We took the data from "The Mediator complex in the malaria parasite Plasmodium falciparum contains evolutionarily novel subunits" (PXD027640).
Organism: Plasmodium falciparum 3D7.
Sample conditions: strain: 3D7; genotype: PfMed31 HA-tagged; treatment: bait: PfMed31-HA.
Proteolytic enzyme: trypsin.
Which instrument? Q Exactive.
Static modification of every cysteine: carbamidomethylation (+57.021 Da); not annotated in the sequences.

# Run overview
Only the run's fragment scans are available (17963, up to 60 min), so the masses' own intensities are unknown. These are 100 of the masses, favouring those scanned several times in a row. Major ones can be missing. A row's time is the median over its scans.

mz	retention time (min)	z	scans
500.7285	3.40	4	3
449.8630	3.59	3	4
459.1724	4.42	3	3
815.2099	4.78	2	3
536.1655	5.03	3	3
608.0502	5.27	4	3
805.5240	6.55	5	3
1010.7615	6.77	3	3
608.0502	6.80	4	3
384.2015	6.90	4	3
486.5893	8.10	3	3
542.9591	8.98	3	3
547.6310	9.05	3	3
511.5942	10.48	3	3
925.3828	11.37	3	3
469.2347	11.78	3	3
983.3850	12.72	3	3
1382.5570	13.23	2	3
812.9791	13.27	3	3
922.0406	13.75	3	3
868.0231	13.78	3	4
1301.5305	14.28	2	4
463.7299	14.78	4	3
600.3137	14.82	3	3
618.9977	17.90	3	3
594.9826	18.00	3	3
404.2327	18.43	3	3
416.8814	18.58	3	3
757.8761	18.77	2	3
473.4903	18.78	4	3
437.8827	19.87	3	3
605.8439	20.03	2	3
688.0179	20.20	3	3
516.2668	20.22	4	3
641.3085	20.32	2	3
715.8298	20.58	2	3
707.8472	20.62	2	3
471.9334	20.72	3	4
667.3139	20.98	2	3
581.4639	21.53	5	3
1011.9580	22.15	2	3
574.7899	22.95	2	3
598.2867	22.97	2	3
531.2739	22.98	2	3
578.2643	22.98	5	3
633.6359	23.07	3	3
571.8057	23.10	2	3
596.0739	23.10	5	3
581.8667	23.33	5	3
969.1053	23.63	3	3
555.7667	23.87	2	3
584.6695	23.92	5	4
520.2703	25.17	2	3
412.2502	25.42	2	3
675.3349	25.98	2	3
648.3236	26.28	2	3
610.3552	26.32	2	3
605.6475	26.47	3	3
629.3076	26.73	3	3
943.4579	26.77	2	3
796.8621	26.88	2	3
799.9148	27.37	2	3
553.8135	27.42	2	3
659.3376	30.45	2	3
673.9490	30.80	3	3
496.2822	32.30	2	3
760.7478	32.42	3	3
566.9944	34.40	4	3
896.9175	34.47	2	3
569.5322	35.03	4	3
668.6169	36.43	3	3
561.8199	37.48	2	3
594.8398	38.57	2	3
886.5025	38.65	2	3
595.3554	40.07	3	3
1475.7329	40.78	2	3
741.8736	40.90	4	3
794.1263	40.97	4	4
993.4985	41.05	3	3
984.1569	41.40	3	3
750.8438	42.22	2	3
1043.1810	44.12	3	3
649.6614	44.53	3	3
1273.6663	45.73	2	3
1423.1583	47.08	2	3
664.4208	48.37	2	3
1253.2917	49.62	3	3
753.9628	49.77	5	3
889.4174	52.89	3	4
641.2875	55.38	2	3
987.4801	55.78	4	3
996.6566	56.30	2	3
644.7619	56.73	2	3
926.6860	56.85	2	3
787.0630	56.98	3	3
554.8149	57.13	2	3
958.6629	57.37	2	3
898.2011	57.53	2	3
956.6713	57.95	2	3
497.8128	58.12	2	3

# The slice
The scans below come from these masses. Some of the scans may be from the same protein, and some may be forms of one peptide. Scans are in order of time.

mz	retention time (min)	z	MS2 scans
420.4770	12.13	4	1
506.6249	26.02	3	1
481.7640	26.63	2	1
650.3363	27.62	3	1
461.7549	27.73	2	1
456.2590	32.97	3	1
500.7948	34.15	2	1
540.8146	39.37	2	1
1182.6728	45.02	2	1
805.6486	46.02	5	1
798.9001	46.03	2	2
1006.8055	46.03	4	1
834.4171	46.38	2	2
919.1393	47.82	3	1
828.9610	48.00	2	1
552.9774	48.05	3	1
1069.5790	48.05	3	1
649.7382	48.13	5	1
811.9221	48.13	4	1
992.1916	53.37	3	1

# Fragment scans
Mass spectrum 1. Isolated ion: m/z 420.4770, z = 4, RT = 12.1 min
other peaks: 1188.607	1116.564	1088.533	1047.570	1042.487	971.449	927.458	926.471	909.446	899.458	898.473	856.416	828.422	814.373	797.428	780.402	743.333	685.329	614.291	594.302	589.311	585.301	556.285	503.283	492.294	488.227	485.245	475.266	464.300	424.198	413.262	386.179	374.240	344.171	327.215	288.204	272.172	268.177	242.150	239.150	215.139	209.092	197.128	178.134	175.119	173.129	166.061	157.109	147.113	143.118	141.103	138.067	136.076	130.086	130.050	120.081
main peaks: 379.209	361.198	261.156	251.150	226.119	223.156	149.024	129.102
Interpreted peaks: y1+ = 147.11 | y2+ = 261.16 | y3+ = 374.24 | y4+ = 503.28 | y9+ = 1116.56 | y10++ = 594.30 | b2+ = 251.15 | b3+ = 379.21 | b4+ = 492.29 | b9+ = 1047.57 | y1-H2O+ = 129.10 | y1-NH3+ = 130.09 | y10-H2O++ = 585.30 | b3-H2O+ = 361.20 | b4-NH3+ = 475.27 | a2+ = 223.16 | a4+ = 464.30 | int IQ = 242.15 | int AVR = 327.22 | int RND = 386.18 | int VRND = 485.25
Shortlist:
1. HIQLAVRNDEELNK (0.90)
2. HLQLAVRNDEELNK (0.10)
From: Histone H2A (P40282)

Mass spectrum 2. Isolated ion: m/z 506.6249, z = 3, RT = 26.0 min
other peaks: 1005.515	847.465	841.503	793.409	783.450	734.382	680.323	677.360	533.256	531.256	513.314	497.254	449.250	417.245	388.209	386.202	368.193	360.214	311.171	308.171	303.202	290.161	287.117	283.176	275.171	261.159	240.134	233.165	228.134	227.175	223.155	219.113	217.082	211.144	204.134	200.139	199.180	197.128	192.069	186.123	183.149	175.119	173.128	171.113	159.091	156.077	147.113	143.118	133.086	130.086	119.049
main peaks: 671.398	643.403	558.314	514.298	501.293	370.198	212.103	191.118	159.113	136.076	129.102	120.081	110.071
Interpreted peaks: y1+ = 147.11 | y2+ = 204.13 | y3+ = 303.20 | y4+ = 417.25 | y5+ = 514.30 | y6+ = 677.36 | y7+ = 734.38 | y8+ = 847.47 | b3+ = 388.21 | b4+ = 501.29 | b5+ = 558.31 | b6+ = 671.40 | b8+ = 841.50 | y1-H2O+ = 129.10 | y1-NH3+ = 130.09 | y2-H2O+ = 186.12 | b3-H2O+ = 370.20 | a2+ = 223.16 | a3+ = 360.21 | a6+ = 643.40 | int IG-CO = 143.12 | int IG = 171.11 | int LI-CO = 199.18 | int PN = 212.10 | int LI = 227.18 | int HIG = 308.17 | int PNV = 311.17 | int PNVG = 368.19 | H immonium = 110.07 | Y immonium = 136.08
Shortlist:
1. HIHIGLIGYPNVGK (0.99)
From: Nucleolar GTP-binding protein 2 (PF3D7_1423000, Q8ILM2)

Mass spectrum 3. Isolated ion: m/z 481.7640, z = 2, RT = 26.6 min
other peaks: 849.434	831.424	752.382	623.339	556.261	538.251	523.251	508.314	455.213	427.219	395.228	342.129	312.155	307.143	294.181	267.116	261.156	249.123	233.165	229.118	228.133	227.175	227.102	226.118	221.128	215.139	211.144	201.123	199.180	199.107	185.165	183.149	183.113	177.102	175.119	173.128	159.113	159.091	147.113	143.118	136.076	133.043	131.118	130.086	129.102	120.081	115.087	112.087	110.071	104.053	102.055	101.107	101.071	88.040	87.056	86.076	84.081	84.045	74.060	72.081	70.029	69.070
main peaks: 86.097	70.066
Interpreted peaks: y1+ = 147.11 | y2+ = 294.18 | y3+ = 395.23 | y4+ = 508.31 | y5+ = 623.34 | y6+ = 752.38 | y7+ = 849.43 | b2+ = 211.14 | b4+ = 455.21 | y1-H2O+ = 129.10 | y1-NH3+ = 130.09 | y7-H2O+ = 831.42 | a2+ = 183.15 | a4+ = 427.22 | int PE-CO = 199.11 | int DL-CO = 201.12 | int LT = 215.14 | int TF-CO = 221.13 | int PE = 227.10 | int DL = 229.12 | int TF = 249.12 | int PED = 342.13 | int PEDLT = 556.26 | P immonium = 70.07 | T immonium = 74.06 | E-H2O immonium = 84.05 | K-NH3 immonium = 84.08 | L/I immonium = 86.10 | D immonium = 88.04 | K immonium = 101.11 | E immonium = 102.06 | F immonium = 120.08
Shortlist:
1. LPEDLTFK (0.99)
From: Nucleolar GTP-binding protein 2 (PF3D7_1423000, Q8ILM2)

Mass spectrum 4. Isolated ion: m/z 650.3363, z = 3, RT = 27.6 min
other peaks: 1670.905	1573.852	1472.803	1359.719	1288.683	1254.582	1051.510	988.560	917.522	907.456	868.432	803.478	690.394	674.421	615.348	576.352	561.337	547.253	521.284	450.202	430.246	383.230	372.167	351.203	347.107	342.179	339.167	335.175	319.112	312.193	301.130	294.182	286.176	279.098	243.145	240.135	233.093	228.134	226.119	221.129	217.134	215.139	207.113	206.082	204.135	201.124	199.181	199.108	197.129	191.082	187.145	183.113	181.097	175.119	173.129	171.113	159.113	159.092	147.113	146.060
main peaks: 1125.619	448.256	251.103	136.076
Interpreted peaks: y1+ = 147.11 | y2+ = 204.14 | y3+ = 351.20 | y4+ = 448.26 | y5+ = 576.35 | y6+ = 690.39 | y7+ = 803.48 | y8+ = 917.52 | y9+ = 988.56 | y10+ = 1125.62 | y11+ = 1288.68 | y12+ = 1359.72 | y13+ = 1472.80 | y14+ = 1573.85 | y15+ = 1670.91 | b2+ = 279.10 | y4-H2O+ = 430.25 | a2+ = 251.10 | int PT-CO = 171.11 | int PT-H2O = 181.10 | int TI-CO = 187.15 | int TI-H2O = 197.13 | int PT = 199.11 | int TI = 215.14 | int NI = 228.13 | int NK = 243.15 | int TIA = 286.18 | int PTI-H2O = 294.18 | int YH = 301.13 | int PTI = 312.19 | int NIN = 342.18 | int AYH = 372.17 | int PTIA = 383.23 | Y immonium = 136.08
Shortlist:
1. DYPTIAYHANINKPFGK (0.99)
From: Nucleolar GTP-binding protein 2 (PF3D7_1423000, Q8ILM2)

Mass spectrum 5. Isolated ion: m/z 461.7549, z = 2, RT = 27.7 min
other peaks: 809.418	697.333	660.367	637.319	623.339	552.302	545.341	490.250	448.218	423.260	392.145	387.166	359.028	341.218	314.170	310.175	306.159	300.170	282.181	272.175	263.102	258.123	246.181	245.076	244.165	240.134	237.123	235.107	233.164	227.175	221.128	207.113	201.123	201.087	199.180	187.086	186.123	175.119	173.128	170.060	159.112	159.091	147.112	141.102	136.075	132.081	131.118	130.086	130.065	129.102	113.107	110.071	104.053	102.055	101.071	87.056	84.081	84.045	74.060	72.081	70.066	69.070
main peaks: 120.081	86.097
Interpreted peaks: y1+ = 147.11 | y2+ = 310.18 | y3+ = 423.26 | y4+ = 552.30 | y5+ = 623.34 | y6+ = 809.42 | b2+ = 300.17 | y1-H2O+ = 129.10 | y1-NH3+ = 130.09 | a2+ = 272.18 | int AEL = 314.17 | int WAE = 387.17 | E-H2O immonium = 84.05 | K-NH3 immonium = 84.08 | L/I immonium = 86.10 | E immonium = 102.06 | Y immonium = 136.08 | W immonium = 159.09
Shortlist:
1. IWAELYK (0.99)
From: Nucleolar GTP-binding protein 2 (PF3D7_1423000, Q8ILM2)

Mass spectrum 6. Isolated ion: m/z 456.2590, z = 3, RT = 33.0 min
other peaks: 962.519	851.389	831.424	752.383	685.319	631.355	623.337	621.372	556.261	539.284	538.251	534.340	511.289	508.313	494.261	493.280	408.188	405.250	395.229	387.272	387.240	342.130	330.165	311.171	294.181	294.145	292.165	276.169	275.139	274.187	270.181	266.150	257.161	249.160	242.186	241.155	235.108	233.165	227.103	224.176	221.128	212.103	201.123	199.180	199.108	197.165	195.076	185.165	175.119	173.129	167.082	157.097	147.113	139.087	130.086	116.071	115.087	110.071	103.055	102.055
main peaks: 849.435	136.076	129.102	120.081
Compared with scan 3, the neutral mass is about 404.24 Da heavier. Shared peaks include scan 3's y1+, y2+, y3+, y4+, y5+, y6+ and y7+.
Interpreted peaks: y1+ = 147.11 | y2+ = 294.18 | y3+ = 395.23 | y4+ = 508.31 | y5+ = 623.34 | y6+ = 752.38 | y7+ = 849.44 | y8+ = 962.52 | b3+ = 405.25 | y1-H2O+ = 129.10 | y1-NH3+ = 130.09 | y2-H2O+ = 276.17 | y7-H2O+ = 831.42 | b3-H2O+ = 387.24 | a2+ = 249.16 | int DLT = 330.17 | int PED = 342.13 | int PEDLT = 556.26 | E immonium = 102.06 | F immonium = 120.08 | Y immonium = 136.08
Shortlist:
1. IYKLPEDLTFK (0.99)
From: Nucleolar GTP-binding protein 2 (PF3D7_1423000, Q8ILM2)

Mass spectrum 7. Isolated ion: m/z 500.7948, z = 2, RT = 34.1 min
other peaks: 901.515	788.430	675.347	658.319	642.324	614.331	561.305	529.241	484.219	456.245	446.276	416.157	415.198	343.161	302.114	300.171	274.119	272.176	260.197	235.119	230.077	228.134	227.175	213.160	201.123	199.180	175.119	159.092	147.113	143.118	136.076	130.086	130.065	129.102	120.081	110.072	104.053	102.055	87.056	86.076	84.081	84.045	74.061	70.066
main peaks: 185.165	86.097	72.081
Interpreted peaks: y1+ = 147.11 | y2+ = 260.20 | y3+ = 446.28 | y4+ = 561.31 | y5+ = 675.35 | y6+ = 788.43 | y7+ = 901.52 | b2+ = 213.16 | y1-H2O+ = 129.10 | y1-NH3+ = 130.09 | y5-NH3+ = 658.32 | a2+ = 185.17 | int II-CO = 199.18 | int II = 227.18 | int IN = 228.13 | int ND = 230.08 | int WI-CO = 272.18 | int DW-CO = 274.12 | int WI = 300.17 | int DW = 302.11 | int IND = 343.16 | int DWI = 415.20 | int NDW = 416.16 | int IIND = 456.25 | int INDW = 529.24 | V immonium = 72.08 | K-NH3 immonium = 84.08 | L/I immonium = 86.10 | N immonium = 87.06 | W immonium = 159.09
Shortlist:
1. VIINDWIK (0.99)
From: Nucleolar GTP-binding protein 2 (PF3D7_1423000, Q8ILM2)

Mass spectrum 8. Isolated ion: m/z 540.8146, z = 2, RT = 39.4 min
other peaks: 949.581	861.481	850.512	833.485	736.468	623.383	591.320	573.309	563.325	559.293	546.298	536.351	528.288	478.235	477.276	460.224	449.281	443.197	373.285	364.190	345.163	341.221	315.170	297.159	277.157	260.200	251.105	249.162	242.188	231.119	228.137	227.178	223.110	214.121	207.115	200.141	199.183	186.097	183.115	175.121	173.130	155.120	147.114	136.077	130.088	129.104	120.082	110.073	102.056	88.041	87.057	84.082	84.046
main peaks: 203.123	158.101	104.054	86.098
Interpreted peaks: y1+ = 147.11 | y2+ = 260.20 | y3+ = 373.29 | y4+ = 536.35 | y5+ = 623.38 | y6+ = 736.47 | y7+ = 850.51 | y8+ = 949.58 | b2+ = 231.12 | b3+ = 345.16 | y1-H2O+ = 129.10 | y1-NH3+ = 130.09 | y2-H2O+ = 242.19 | y7-NH3+ = 833.49 | a2+ = 203.12 | int IL-CO = 199.18 | int NL-CO = 200.14 | int VN = 214.12 | int SY-CO = 223.11 | int IL = 227.18 | int NL = 228.14 | int YI-CO = 249.16 | int SY = 251.11 | int YI = 277.16 | int NLS-H2O = 297.16 | int NLS = 315.17 | int LSY = 364.19 | int LSYI = 477.28 | int NLSY = 478.24 | K-NH3 immonium = 84.08 | L/I immonium = 86.10 | N immonium = 87.06 | M immonium = 104.05 | Y immonium = 136.08
Shortlist:
1. MVNLSYILK (0.90)
From: Nucleolar GTP-binding protein 2 (PF3D7_1423000, Q8ILM2)

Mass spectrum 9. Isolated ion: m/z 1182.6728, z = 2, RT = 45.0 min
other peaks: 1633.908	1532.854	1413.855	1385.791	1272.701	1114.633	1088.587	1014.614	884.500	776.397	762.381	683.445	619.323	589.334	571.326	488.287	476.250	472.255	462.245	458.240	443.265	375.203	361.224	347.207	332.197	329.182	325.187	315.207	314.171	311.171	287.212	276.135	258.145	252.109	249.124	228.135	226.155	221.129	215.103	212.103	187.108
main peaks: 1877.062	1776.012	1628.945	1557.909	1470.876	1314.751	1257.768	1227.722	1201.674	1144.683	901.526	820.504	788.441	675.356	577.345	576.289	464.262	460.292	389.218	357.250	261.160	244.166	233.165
Interpreted peaks: y2+ = 244.17 | y3+ = 357.25 | y6+ = 683.45 | y7+ = 820.50 | y10+ = 1144.68 | y11+ = 1257.77 | y13+ = 1413.86 | y14+ = 1470.88 | y15+ = 1557.91 | y16+ = 1628.95 | y17+ = 1776.01 | y18+ = 1877.06 | b2+ = 261.16 | b3+ = 332.20 | b4+ = 389.22 | b5+ = 488.29 | b6+ = 589.33 | y2-H2O+ = 226.16 | b6-H2O+ = 571.33 | a2+ = 233.17 | a4+ = 361.22 | a5+ = 460.29 | int AGV = 228.14 | int GVT = 258.15 | int LPN = 325.19 | int AGVT = 329.18 | int PNIH = 462.25 | int IHNV = 464.26 | int PNIHN = 576.29 | int PNIHNV = 675.36
Shortlist:
1. FLAGVTFASGGVLPNIHNVLLPK (0.99)
From: Histone H2A (P40282)

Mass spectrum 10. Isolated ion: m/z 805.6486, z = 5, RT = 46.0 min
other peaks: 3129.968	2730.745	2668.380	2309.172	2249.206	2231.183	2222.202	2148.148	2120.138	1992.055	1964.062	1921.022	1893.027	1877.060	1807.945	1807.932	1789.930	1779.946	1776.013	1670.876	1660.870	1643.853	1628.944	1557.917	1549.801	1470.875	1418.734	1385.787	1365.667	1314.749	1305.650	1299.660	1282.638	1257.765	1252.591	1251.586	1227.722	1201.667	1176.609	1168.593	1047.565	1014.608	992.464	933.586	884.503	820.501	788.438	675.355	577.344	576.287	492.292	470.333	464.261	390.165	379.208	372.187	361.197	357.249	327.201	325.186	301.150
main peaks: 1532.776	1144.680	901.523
Relative to scan 9, the neutral mass is about 1659.88 Da heavier. The peaks in common include that scan's y7+, y10+, y11+, y14+, y15+, y16+, y17+ and y18+. Moved by the same mass: that scan's b2+ to 1921.02 (b16+ here), b3+ to 1992.06 (b17+ here), b5+ to 2148.15 (b19+ here), b6+ to 2249.21 (b20+ here).
Interpreted peaks: y3+ = 357.25 | y4+ = 470.33 | y7+ = 820.50 | y8+ = 933.59 | y10+ = 1144.68 | y11+ = 1257.77 | y14+ = 1470.88 | y15+ = 1557.92 | y16+ = 1628.94 | y17+ = 1776.01 | y18+ = 1877.06 | b3+ = 379.21 | b4+ = 492.29 | b9+ = 1047.57 | b10+ = 1176.61 | b11+ = 1305.65 | b12+ = 1418.73 | b13+ = 1532.78 | b14+ = 1660.87 | b15+ = 1807.95 | b16+ = 1921.02 | b17+ = 1992.06 | b19+ = 2148.15 | b20+ = 2249.21 | b25+ = 2668.38 | b3-H2O+ = 361.20 | b14-NH3+ = 1643.85 | b15-H2O+ = 1789.93 | b20-H2O+ = 2231.18 | a15+ = 1779.95 | a16+ = 1893.03 | a17+ = 1964.06 | int SGGV = 301.15 | int LPN = 325.19 | int NVL = 327.20 | int IHNV = 464.26 | int PNIHN = 576.29 | int PNIHNV = 675.36
Shortlist:
1. HIQLAVRNDEELNKFLAGVTFASGGVLPNIHNVLLPK (0.99)
From: Histone H2A (P40282)

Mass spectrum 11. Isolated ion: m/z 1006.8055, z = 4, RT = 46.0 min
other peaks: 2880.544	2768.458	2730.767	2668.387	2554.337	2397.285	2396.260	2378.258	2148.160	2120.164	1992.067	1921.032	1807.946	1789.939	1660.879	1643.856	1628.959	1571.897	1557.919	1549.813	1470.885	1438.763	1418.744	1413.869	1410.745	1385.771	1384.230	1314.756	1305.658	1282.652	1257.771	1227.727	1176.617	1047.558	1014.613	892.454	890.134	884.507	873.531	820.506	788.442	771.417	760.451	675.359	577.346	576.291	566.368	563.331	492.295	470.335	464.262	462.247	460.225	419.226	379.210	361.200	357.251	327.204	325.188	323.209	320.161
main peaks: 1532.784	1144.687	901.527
The same neutral mass as scan 10, at another charge and at about the same time. Recurring here: scan 10's y3+, y4+, y7+, y10+, y11+, y14+, y15+ and y16+.
Interpreted peaks: y3+ = 357.25 | y4+ = 470.34 | y7+ = 820.51 | y10+ = 1144.69 | y11+ = 1257.77 | y13+ = 1413.87 | y14+ = 1470.89 | y15+ = 1557.92 | y16+ = 1628.96 | b3+ = 379.21 | b4+ = 492.30 | b5+ = 563.33 | b10+ = 1176.62 | b11+ = 1305.66 | b12+ = 1418.74 | b13+ = 1532.78 | b14+ = 1660.88 | b15+ = 1807.95 | b16+ = 1921.03 | b17+ = 1992.07 | b19+ = 2148.16 | b21+ = 2396.26 | b23+ = 2554.34 | b25+ = 2668.39 | b25+++ = 890.13 | b26++ = 1384.23 | b27+ = 2880.54 | b3-H2O+ = 361.20 | b14-NH3+ = 1643.86 | b15-H2O+ = 1789.94 | b21-H2O+ = 2378.26 | a19+ = 2120.16 | int TFA = 320.16 | int LPN = 325.19 | int NVL = 327.20 | int PNIH = 462.25 | int IHNV = 464.26 | int PNIHN = 576.29 | int PNIHNV = 675.36
Shortlist:
1. HIQLAVRNDEELNKFLAGVTFASGGVLPNIHNVLLPK (0.99)
From: Histone H2A (P40282)

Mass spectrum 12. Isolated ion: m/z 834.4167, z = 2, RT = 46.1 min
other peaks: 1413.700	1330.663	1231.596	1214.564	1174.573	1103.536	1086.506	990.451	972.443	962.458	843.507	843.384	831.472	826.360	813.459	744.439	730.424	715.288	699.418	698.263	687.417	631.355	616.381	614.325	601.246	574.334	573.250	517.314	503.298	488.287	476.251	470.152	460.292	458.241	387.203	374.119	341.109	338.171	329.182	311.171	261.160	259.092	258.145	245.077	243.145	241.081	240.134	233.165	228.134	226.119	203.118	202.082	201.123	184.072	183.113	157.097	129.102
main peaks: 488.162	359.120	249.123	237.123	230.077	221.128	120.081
Interpreted peaks: y2+ = 237.12 | y3+ = 338.17 | b2+ = 230.08 | b3+ = 359.12 | b4+ = 488.16 | b5+ = 601.25 | b6+ = 715.29 | b7+ = 843.38 | b8+ = 990.45 | b9+ = 1103.54 | b10+ = 1174.57 | b11+ = 1231.60 | b12+ = 1330.66 | y5-H2O+ = 476.25 | b3-H2O+ = 341.11 | b4-H2O+ = 470.15 | b6-NH3+ = 698.26 | b7-NH3+ = 826.36 | b8-H2O+ = 972.44 | b9-NH3+ = 1086.51 | b11-NH3+ = 1214.56 | b13-H2O+ = 1413.70 | a2+ = 202.08 | a5+ = 573.25 | a8+ = 962.46 | int GV-CO = 129.10 | int GV = 157.10 | int VT-H2O = 183.11 | int VT = 201.12 | int TF-CO = 221.13 | int LN = 228.13 | int FL-CO = 233.17 | int GVT-H2O = 240.13 | int EE-H2O = 241.08 | int NK = 243.15 | int DE = 245.08 | int TF = 249.12 | int GVT = 258.15 | int EE = 259.09 | int FL = 261.16 | int AGVT = 329.18 | int DEE = 374.12 | int KFLA = 460.29 | int LNKF = 503.30 | F immonium = 120.08
Shortlist:
1. NDEELNKFLAGVTFA (0.99)
From: Histone H2A (P40282)

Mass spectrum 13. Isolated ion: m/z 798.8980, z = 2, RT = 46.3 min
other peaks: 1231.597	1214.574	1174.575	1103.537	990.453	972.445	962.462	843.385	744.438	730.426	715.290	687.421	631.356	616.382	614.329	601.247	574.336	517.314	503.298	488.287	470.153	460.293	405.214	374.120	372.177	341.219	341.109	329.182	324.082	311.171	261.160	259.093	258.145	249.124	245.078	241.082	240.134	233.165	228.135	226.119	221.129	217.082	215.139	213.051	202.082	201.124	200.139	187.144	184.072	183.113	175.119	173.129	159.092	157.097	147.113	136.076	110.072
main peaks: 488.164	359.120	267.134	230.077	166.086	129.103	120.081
Relative to scan 12, this peptide measures about 71.04 Da lighter. Recurring here: that scan's b4+, b5+, b6+, b7+, b8+, b9+, b10+ and b11+. Shifted by that mass: scan 12's y2+ to 166.09 (y1+ here), y3+ to 267.13 (y2+ here).
Interpreted peaks: y1+ = 166.09 | y2+ = 267.13 | b2+ = 230.08 | b3+ = 359.12 | b4+ = 488.16 | b5+ = 601.25 | b6+ = 715.29 | b7+ = 843.39 | b8+ = 990.45 | b9+ = 1103.54 | b10+ = 1174.58 | b11+ = 1231.60 | y2-H2O+ = 249.12 | y4-H2O+ = 405.21 | b2-NH3+ = 213.05 | b3-H2O+ = 341.11 | b4-H2O+ = 470.15 | b8-H2O+ = 972.45 | b11-NH3+ = 1214.57 | a2+ = 202.08 | a8+ = 962.46 | int GV-CO = 129.10 | int GV = 157.10 | int VT-CO = 173.13 | int VT-H2O = 183.11 | int LN-CO = 200.14 | int VT = 201.12 | int DE-CO = 217.08 | int LN = 228.14 | int FL-CO = 233.17 | int GVT-H2O = 240.13 | int EE-H2O = 241.08 | int DE = 245.08 | int GVT = 258.15 | int EE = 259.09 | int FL = 261.16 | int AGVT = 329.18 | int LAGV = 341.22 | int EEL = 372.18 | int DEE = 374.12 | int KFLA = 460.29 | int LNKF = 503.30 | F immonium = 120.08
Shortlist:
1. NDEELNKFLAGVTF (0.99)
From: Histone H2A (P40282)

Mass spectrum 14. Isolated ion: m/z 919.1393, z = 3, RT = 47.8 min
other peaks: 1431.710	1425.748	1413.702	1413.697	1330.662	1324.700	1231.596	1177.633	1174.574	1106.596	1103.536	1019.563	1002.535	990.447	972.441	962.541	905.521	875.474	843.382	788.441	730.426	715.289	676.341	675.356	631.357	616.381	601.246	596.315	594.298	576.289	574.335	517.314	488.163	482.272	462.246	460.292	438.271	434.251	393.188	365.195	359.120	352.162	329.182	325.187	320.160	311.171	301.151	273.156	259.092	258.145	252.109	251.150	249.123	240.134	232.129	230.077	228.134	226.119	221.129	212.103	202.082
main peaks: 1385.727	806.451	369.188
Against scan 12, this peptide measures about 1087.58 Da heavier. Shared peaks include scan 12's b5+, b6+, b7+, b8+, b9+, b10+, b11+ and b12+. Shifted by that mass: scan 12's y2+ to 1324.70 (y13+ here), y3+ to 1425.75 (y14+ here).
Interpreted peaks: y2+ = 232.13 | y3+ = 369.19 | y4+ = 482.27 | y5+ = 596.32 | y7+ = 806.45 | y8+ = 905.52 | y9+ = 962.54 | y10+ = 1019.56 | y11+ = 1106.60 | y12+ = 1177.63 | y13+ = 1324.70 | y14+ = 1425.75 | b2+ = 230.08 | b3+ = 359.12 | b4+ = 488.16 | b5+ = 601.25 | b6+ = 715.29 | b7+ = 843.38 | b8+ = 990.45 | b9+ = 1103.54 | b10+ = 1174.57 | b11+ = 1231.60 | b12+ = 1330.66 | b13+ = 1431.71 | y3-NH3+ = 352.16 | y6-NH3+ = 676.34 | y10-NH3+ = 1002.54 | b8-H2O+ = 972.44 | b13-H2O+ = 1413.70 | a2+ = 202.08 | int PN = 212.10 | int TF-CO = 221.13 | int LN = 228.13 | int GVT-H2O = 240.13 | int TF = 249.12 | int IH = 251.15 | int HN = 252.11 | int GVT = 258.15 | int EE = 259.09 | int SGGV = 301.15 | int TFA = 320.16 | int LPN = 325.19 | int AGVT = 329.18 | int NIH = 365.20 | int LPNI = 438.27 | int KFLA = 460.29 | int PNIH = 462.25 | int PNIHN = 576.29
Shortlist:
1. NDEELNKFLAGVTFASGGVLPNIHNV (0.99)
From: Histone H2A (P40282)

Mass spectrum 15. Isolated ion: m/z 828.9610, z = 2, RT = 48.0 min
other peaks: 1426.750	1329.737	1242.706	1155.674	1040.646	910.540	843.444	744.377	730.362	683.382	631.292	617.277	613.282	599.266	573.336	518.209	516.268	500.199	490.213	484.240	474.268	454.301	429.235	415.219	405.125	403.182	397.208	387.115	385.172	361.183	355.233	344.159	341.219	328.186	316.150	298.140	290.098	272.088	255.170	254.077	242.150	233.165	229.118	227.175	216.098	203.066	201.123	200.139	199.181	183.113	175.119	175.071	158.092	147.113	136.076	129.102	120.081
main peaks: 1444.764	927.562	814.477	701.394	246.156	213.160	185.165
Interpreted peaks: y1+ = 175.12 | y2+ = 246.16 | y3+ = 361.18 | y4+ = 474.27 | y5+ = 573.34 | y6+ = 701.39 | y7+ = 814.48 | y8+ = 927.56 | y9+ = 1040.65 | y10+ = 1155.67 | y11+ = 1242.71 | y12+ = 1329.74 | y13+ = 1444.76 | b2+ = 213.16 | b3+ = 328.19 | b4+ = 415.22 | b6+ = 617.28 | b7+ = 730.36 | b8+ = 843.44 | y1-NH3+ = 158.09 | y3-NH3+ = 344.16 | y6-H2O+ = 683.38 | y8-NH3+ = 910.54 | y13-H2O+ = 1426.75 | b4-H2O+ = 397.21 | b5-H2O+ = 484.24 | b6-H2O+ = 599.27 | a2+ = 185.17 | int SS = 175.07 | int IL-CO = 199.18 | int ID-CO = 201.12 | int DS = 203.07 | int IL = 227.18 | int ID = 229.12 | int LQ = 242.15 | int DSS-H2O = 272.09 | int DSS = 290.10 | int IDS-H2O = 298.14 | int IDS = 316.15 | int LQV = 341.22 | int LLQ = 355.23 | int IDSS = 403.18 | int DSSD = 405.13 | int SDIL = 429.24 | int LLQV = 454.30
Shortlist:
1. VIDSSDILLQVLDAR (0.99)
From: Nucleolar GTP-binding protein 2 (PF3D7_1423000, Q8ILM2)

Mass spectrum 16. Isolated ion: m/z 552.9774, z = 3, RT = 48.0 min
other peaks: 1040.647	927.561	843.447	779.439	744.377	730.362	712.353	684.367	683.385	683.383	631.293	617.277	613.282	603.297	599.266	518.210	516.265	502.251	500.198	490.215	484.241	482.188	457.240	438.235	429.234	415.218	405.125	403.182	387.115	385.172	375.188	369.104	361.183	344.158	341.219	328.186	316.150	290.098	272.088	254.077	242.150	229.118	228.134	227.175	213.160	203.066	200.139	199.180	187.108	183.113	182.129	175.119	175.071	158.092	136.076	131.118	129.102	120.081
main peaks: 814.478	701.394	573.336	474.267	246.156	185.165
The same neutral mass as scan 15, at another charge and at about the same time. The peaks in common include that scan's y2+, y3+, y4+, y5+, y6+, y7+, y8+ and y9+.
Interpreted peaks: y1+ = 175.12 | y2+ = 246.16 | y3+ = 361.18 | y4+ = 474.27 | y5+ = 573.34 | y6+ = 701.39 | y7+ = 814.48 | y8+ = 927.56 | y9+ = 1040.65 | b2+ = 213.16 | b3+ = 328.19 | b4+ = 415.22 | b5+ = 502.25 | b6+ = 617.28 | b7+ = 730.36 | b8+ = 843.45 | y1-NH3+ = 158.09 | y3-NH3+ = 344.16 | y4-NH3+ = 457.24 | y6-H2O+ = 683.38 | y6-NH3+ = 684.37 | b5-H2O+ = 484.24 | b6-H2O+ = 599.27 | b7-H2O+ = 712.35 | a2+ = 185.17 | int SS = 175.07 | int IL-CO = 199.18 | int QV-CO = 200.14 | int DS = 203.07 | int IL = 227.18 | int QV = 228.13 | int ID = 229.12 | int LQ = 242.15 | int DSS-H2O = 272.09 | int DSS = 290.10 | int IDS = 316.15 | int LQV = 341.22 | int IDSS = 403.18 | int DSSD = 405.13 | int SDIL = 429.23
Shortlist:
1. VIDSSDILLQVLDAR (0.99)
From: Nucleolar GTP-binding protein 2 (PF3D7_1423000, Q8ILM2)

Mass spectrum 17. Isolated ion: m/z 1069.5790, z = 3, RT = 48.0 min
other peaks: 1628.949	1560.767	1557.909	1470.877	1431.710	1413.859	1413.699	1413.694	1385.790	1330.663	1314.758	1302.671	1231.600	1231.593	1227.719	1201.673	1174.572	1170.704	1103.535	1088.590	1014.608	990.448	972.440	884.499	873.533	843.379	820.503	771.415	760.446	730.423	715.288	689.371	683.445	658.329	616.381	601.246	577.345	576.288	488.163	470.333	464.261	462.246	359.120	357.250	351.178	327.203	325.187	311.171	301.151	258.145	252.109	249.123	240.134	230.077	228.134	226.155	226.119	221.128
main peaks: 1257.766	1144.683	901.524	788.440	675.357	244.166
Relative to scan 14, the neutral mass is about 451.32 Da heavier. The peaks in common include scan 14's b6+, b7+, b8+, b9+, b10+, b11+, b12+ and b13+. Moved by the same mass: scan 14's y2+ to 683.45 (y6+ here), y3+ to 820.50 (y7+ here), y7+ to 1257.77 (y11+ here), y9+ to 1413.86 (y13+ here), y10+ to 1470.88 (y14+ here).
Interpreted peaks: y2+ = 244.17 | y3+ = 357.25 | y4+ = 470.33 | y6+ = 683.45 | y7+ = 820.50 | y10+ = 1144.68 | y11+ = 1257.77 | y13+ = 1413.86 | y14+ = 1470.88 | y15+ = 1557.91 | y16+ = 1628.95 | b2+ = 230.08 | b3+ = 359.12 | b4+ = 488.16 | b5+ = 601.25 | b6+ = 715.29 | b7+ = 843.38 | b8+ = 990.45 | b9+ = 1103.54 | b10+ = 1174.57 | b11+ = 1231.59 | b12+ = 1330.66 | b13+ = 1431.71 | y2-H2O+ = 226.16 | b8-H2O+ = 972.44 | b13-H2O+ = 1413.70 | b14-H2O+ = 1560.77 | a12+ = 1302.67 | int TF-CO = 221.13 | int LN = 228.13 | int GVT-H2O = 240.13 | int TF = 249.12 | int HN = 252.11 | int GVT = 258.15 | int SGGV = 301.15 | int LPN = 325.19 | int NVL = 327.20 | int HNV = 351.18 | int PNIH = 462.25 | int IHNV = 464.26 | int PNIHN = 576.29 | int PNIHNV = 675.36
Shortlist:
1. NDEELNKFLAGVTFASGGVLPNIHNVLLPK (0.99)
From: Histone H2A (P40282)

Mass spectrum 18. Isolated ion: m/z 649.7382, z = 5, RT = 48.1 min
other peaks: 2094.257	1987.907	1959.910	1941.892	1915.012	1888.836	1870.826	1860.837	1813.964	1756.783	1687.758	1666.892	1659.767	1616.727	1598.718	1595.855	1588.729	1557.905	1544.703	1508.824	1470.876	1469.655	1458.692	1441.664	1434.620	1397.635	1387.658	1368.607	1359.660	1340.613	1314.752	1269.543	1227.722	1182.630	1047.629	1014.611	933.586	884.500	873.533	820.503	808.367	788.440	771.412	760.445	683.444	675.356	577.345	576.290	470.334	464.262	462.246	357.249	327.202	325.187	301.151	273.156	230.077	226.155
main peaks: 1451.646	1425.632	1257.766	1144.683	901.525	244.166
Relative to scan 17, this peptide measures about 37.94 Da heavier. The peaks in common include that scan's y3+, y4+, y6+, y7+, y10+, y11+, y14+ and y15+. Moved by the same mass: that scan's b11+ to 1269.54, b12+ to 1368.61, b13+ to 1469.66.
Interpreted peaks: y2+ = 244.17 | y3+ = 357.25 | y4+ = 470.33 | y6+ = 683.44 | y7+ = 820.50 | y8+ = 933.59 | y9+ = 1047.63 | y10+ = 1144.68 | y11+ = 1257.77 | y14+ = 1470.88 | y15+ = 1557.91 | b2+ = 230.08 | b11+ = 1269.54 | b12+ = 1368.61 | b13+ = 1469.66 | b14+ = 1616.73 | b15+ = 1687.76 | b18+ = 1888.84 | b19+ = 1987.91 | y2-H2O+ = 226.16 | b13-H2O+ = 1451.65 | b14-H2O+ = 1598.72 | b16-H2O+ = 1756.78 | b18-H2O+ = 1870.83 | a12+ = 1340.61 | a13+ = 1441.66 | a14+ = 1588.73 | a15+ = 1659.77 | a18+ = 1860.84 | a19+ = 1959.91 | int SGGV = 301.15 | int LPN = 325.19 | int NVL = 327.20 | int PNIH = 462.25 | int IHNV = 464.26 | int PNIHN = 576.29 | int PNIHNV = 675.36
Shortlist:
1. NDEELNKFLAGVTFASGGVLPNIHNVLLPK + a calcium ion in place of two protons (+37.947 Da) (site open) (0.90)
From: Histone H2A (P40282)

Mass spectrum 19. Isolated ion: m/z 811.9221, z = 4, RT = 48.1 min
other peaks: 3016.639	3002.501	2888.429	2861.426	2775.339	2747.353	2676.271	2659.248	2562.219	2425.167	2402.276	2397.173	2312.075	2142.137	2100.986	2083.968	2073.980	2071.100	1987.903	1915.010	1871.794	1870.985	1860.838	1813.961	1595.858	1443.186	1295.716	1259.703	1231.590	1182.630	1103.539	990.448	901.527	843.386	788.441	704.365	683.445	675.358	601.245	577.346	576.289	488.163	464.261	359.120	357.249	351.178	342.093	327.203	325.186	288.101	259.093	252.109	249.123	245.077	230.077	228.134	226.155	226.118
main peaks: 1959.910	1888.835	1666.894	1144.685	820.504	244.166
Same neutral mass and time as scan 18, whose b2+, b18+, b19+, y2+, y3+, y6+, y7+ and y10+ recur. So this is probably the same peptide, though this scan can't settle it alone.
Interpreted peaks: no ion series assigned
Shortlist: unknown

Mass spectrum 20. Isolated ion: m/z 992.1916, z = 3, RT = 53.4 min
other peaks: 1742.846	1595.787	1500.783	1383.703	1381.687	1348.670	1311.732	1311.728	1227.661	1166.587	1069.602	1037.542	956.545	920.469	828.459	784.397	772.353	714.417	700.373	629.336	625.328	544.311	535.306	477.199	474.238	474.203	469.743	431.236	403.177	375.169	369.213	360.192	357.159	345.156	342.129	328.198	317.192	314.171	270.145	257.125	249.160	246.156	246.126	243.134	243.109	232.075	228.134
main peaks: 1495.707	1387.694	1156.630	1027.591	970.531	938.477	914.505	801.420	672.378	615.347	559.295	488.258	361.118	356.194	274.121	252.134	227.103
Interpreted peaks: y2+ = 246.16 | y3+ = 317.19 | y4+ = 431.24 | y5+ = 488.26 | y6+ = 559.30 | y7+ = 672.38 | y8+ = 801.42 | y9+ = 914.51 | y10+ = 1027.59 | y11+ = 1156.63 | y12+ = 1227.66 | y13+ = 1387.69 | y14+ = 1500.78 | b3+ = 228.13 | b5+ = 356.19 | b9+ = 828.46 | b11+ = 970.53 | b12+ = 1069.60 | b14+ = 1311.73 | y8-NH3+ = 784.40 | a5+ = 328.20 | int CA = 232.08 | int AGN = 243.11 | int LE = 243.13 | int LC-CO = 246.13 | int NAA = 257.13 | int LC = 274.12 | int AEI = 314.17 | int LCA = 345.16 | int PVY = 360.19 | int CAE = 361.12 | int LCAE = 474.20 | int PVYLA = 544.31 | int PVYLAA = 615.35
Shortlist:
1. VGAGAPVYLAAVLEYLCAEILELAGNAAR (0.99)
From: Histone H2A (P40282)

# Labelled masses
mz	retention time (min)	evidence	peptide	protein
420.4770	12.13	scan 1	HIQLAVRNDEELNK	Histone H2A (P40282)
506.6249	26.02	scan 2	HIHIGLIGYPNVGK	Nucleolar GTP-binding protein 2 (Q8ILM2)
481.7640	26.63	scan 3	LPEDLTFK	Nucleolar GTP-binding protein 2 (Q8ILM2)
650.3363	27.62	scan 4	DYPTIAYHANINKPFGK	Nucleolar GTP-binding protein 2 (Q8ILM2)
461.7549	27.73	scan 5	IWAELYK	Nucleolar GTP-binding protein 2 (Q8ILM2)
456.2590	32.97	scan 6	IYKLPEDLTFK	Nucleolar GTP-binding protein 2 (Q8ILM2)
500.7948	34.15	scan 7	VIINDWIK	Nucleolar GTP-binding protein 2 (Q8ILM2)
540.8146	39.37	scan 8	MVNLSYILK	Nucleolar GTP-binding protein 2 (Q8ILM2)
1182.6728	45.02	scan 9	FLAGVTFASGGVLPNIHNVLLPK	Histone H2A (P40282)
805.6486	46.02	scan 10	HIQLAVRNDEELNKFLAGVTFASGGVLPNIHNVLLPK	Histone H2A (P40282)
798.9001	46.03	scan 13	NDEELNKFLAGVTF	Histone H2A (P40282)
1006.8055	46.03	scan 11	HIQLAVRNDEELNKFLAGVTFASGGVLPNIHNVLLPK	Histone H2A (P40282)
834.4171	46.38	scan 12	NDEELNKFLAGVTFA	Histone H2A (P40282)
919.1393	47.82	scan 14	NDEELNKFLAGVTFASGGVLPNIHNV	Histone H2A (P40282)
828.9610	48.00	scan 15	VIDSSDILLQVLDAR	Nucleolar GTP-binding protein 2 (Q8ILM2)
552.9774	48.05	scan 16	VIDSSDILLQVLDAR	Nucleolar GTP-binding protein 2 (Q8ILM2)
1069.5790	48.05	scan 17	NDEELNKFLAGVTFASGGVLPNIHNVLLPK	Histone H2A (P40282)
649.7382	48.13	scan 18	NDEELNKFLAGVTFASGGVLPNIHNVLLPK + a calcium ion in place of two protons (+37.947 Da) (site open)	Histone H2A (P40282)
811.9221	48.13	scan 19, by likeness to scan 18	NDEELNKFLAGVTFASGGVLPNIHNVLLPK, carrying a calcium ion in place of two protons (+37.947 Da) at an undetermined site	Histone H2A (P40282)
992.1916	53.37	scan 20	VGAGAPVYLAAVLEYLCAEILELAGNAAR	Histone H2A (P40282)

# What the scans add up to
- Scans 1, 9, 10, 11, 12, 13, 14, 17, 18 and 20: 8 peptides of Histone H2A (P40282). These scans cover residues 44-72 and 83-119 of its 132 residues.
- Scans 2, 3, 4, 5, 6, 7, 8, 15 and 16: 8 peptides of Nucleolar GTP-binding protein 2 (PF3D7_1423000, Q8ILM2). These scans cover residues 204-225, 273-289, 310-323, 399-418 and 448-455 of its 487 residues.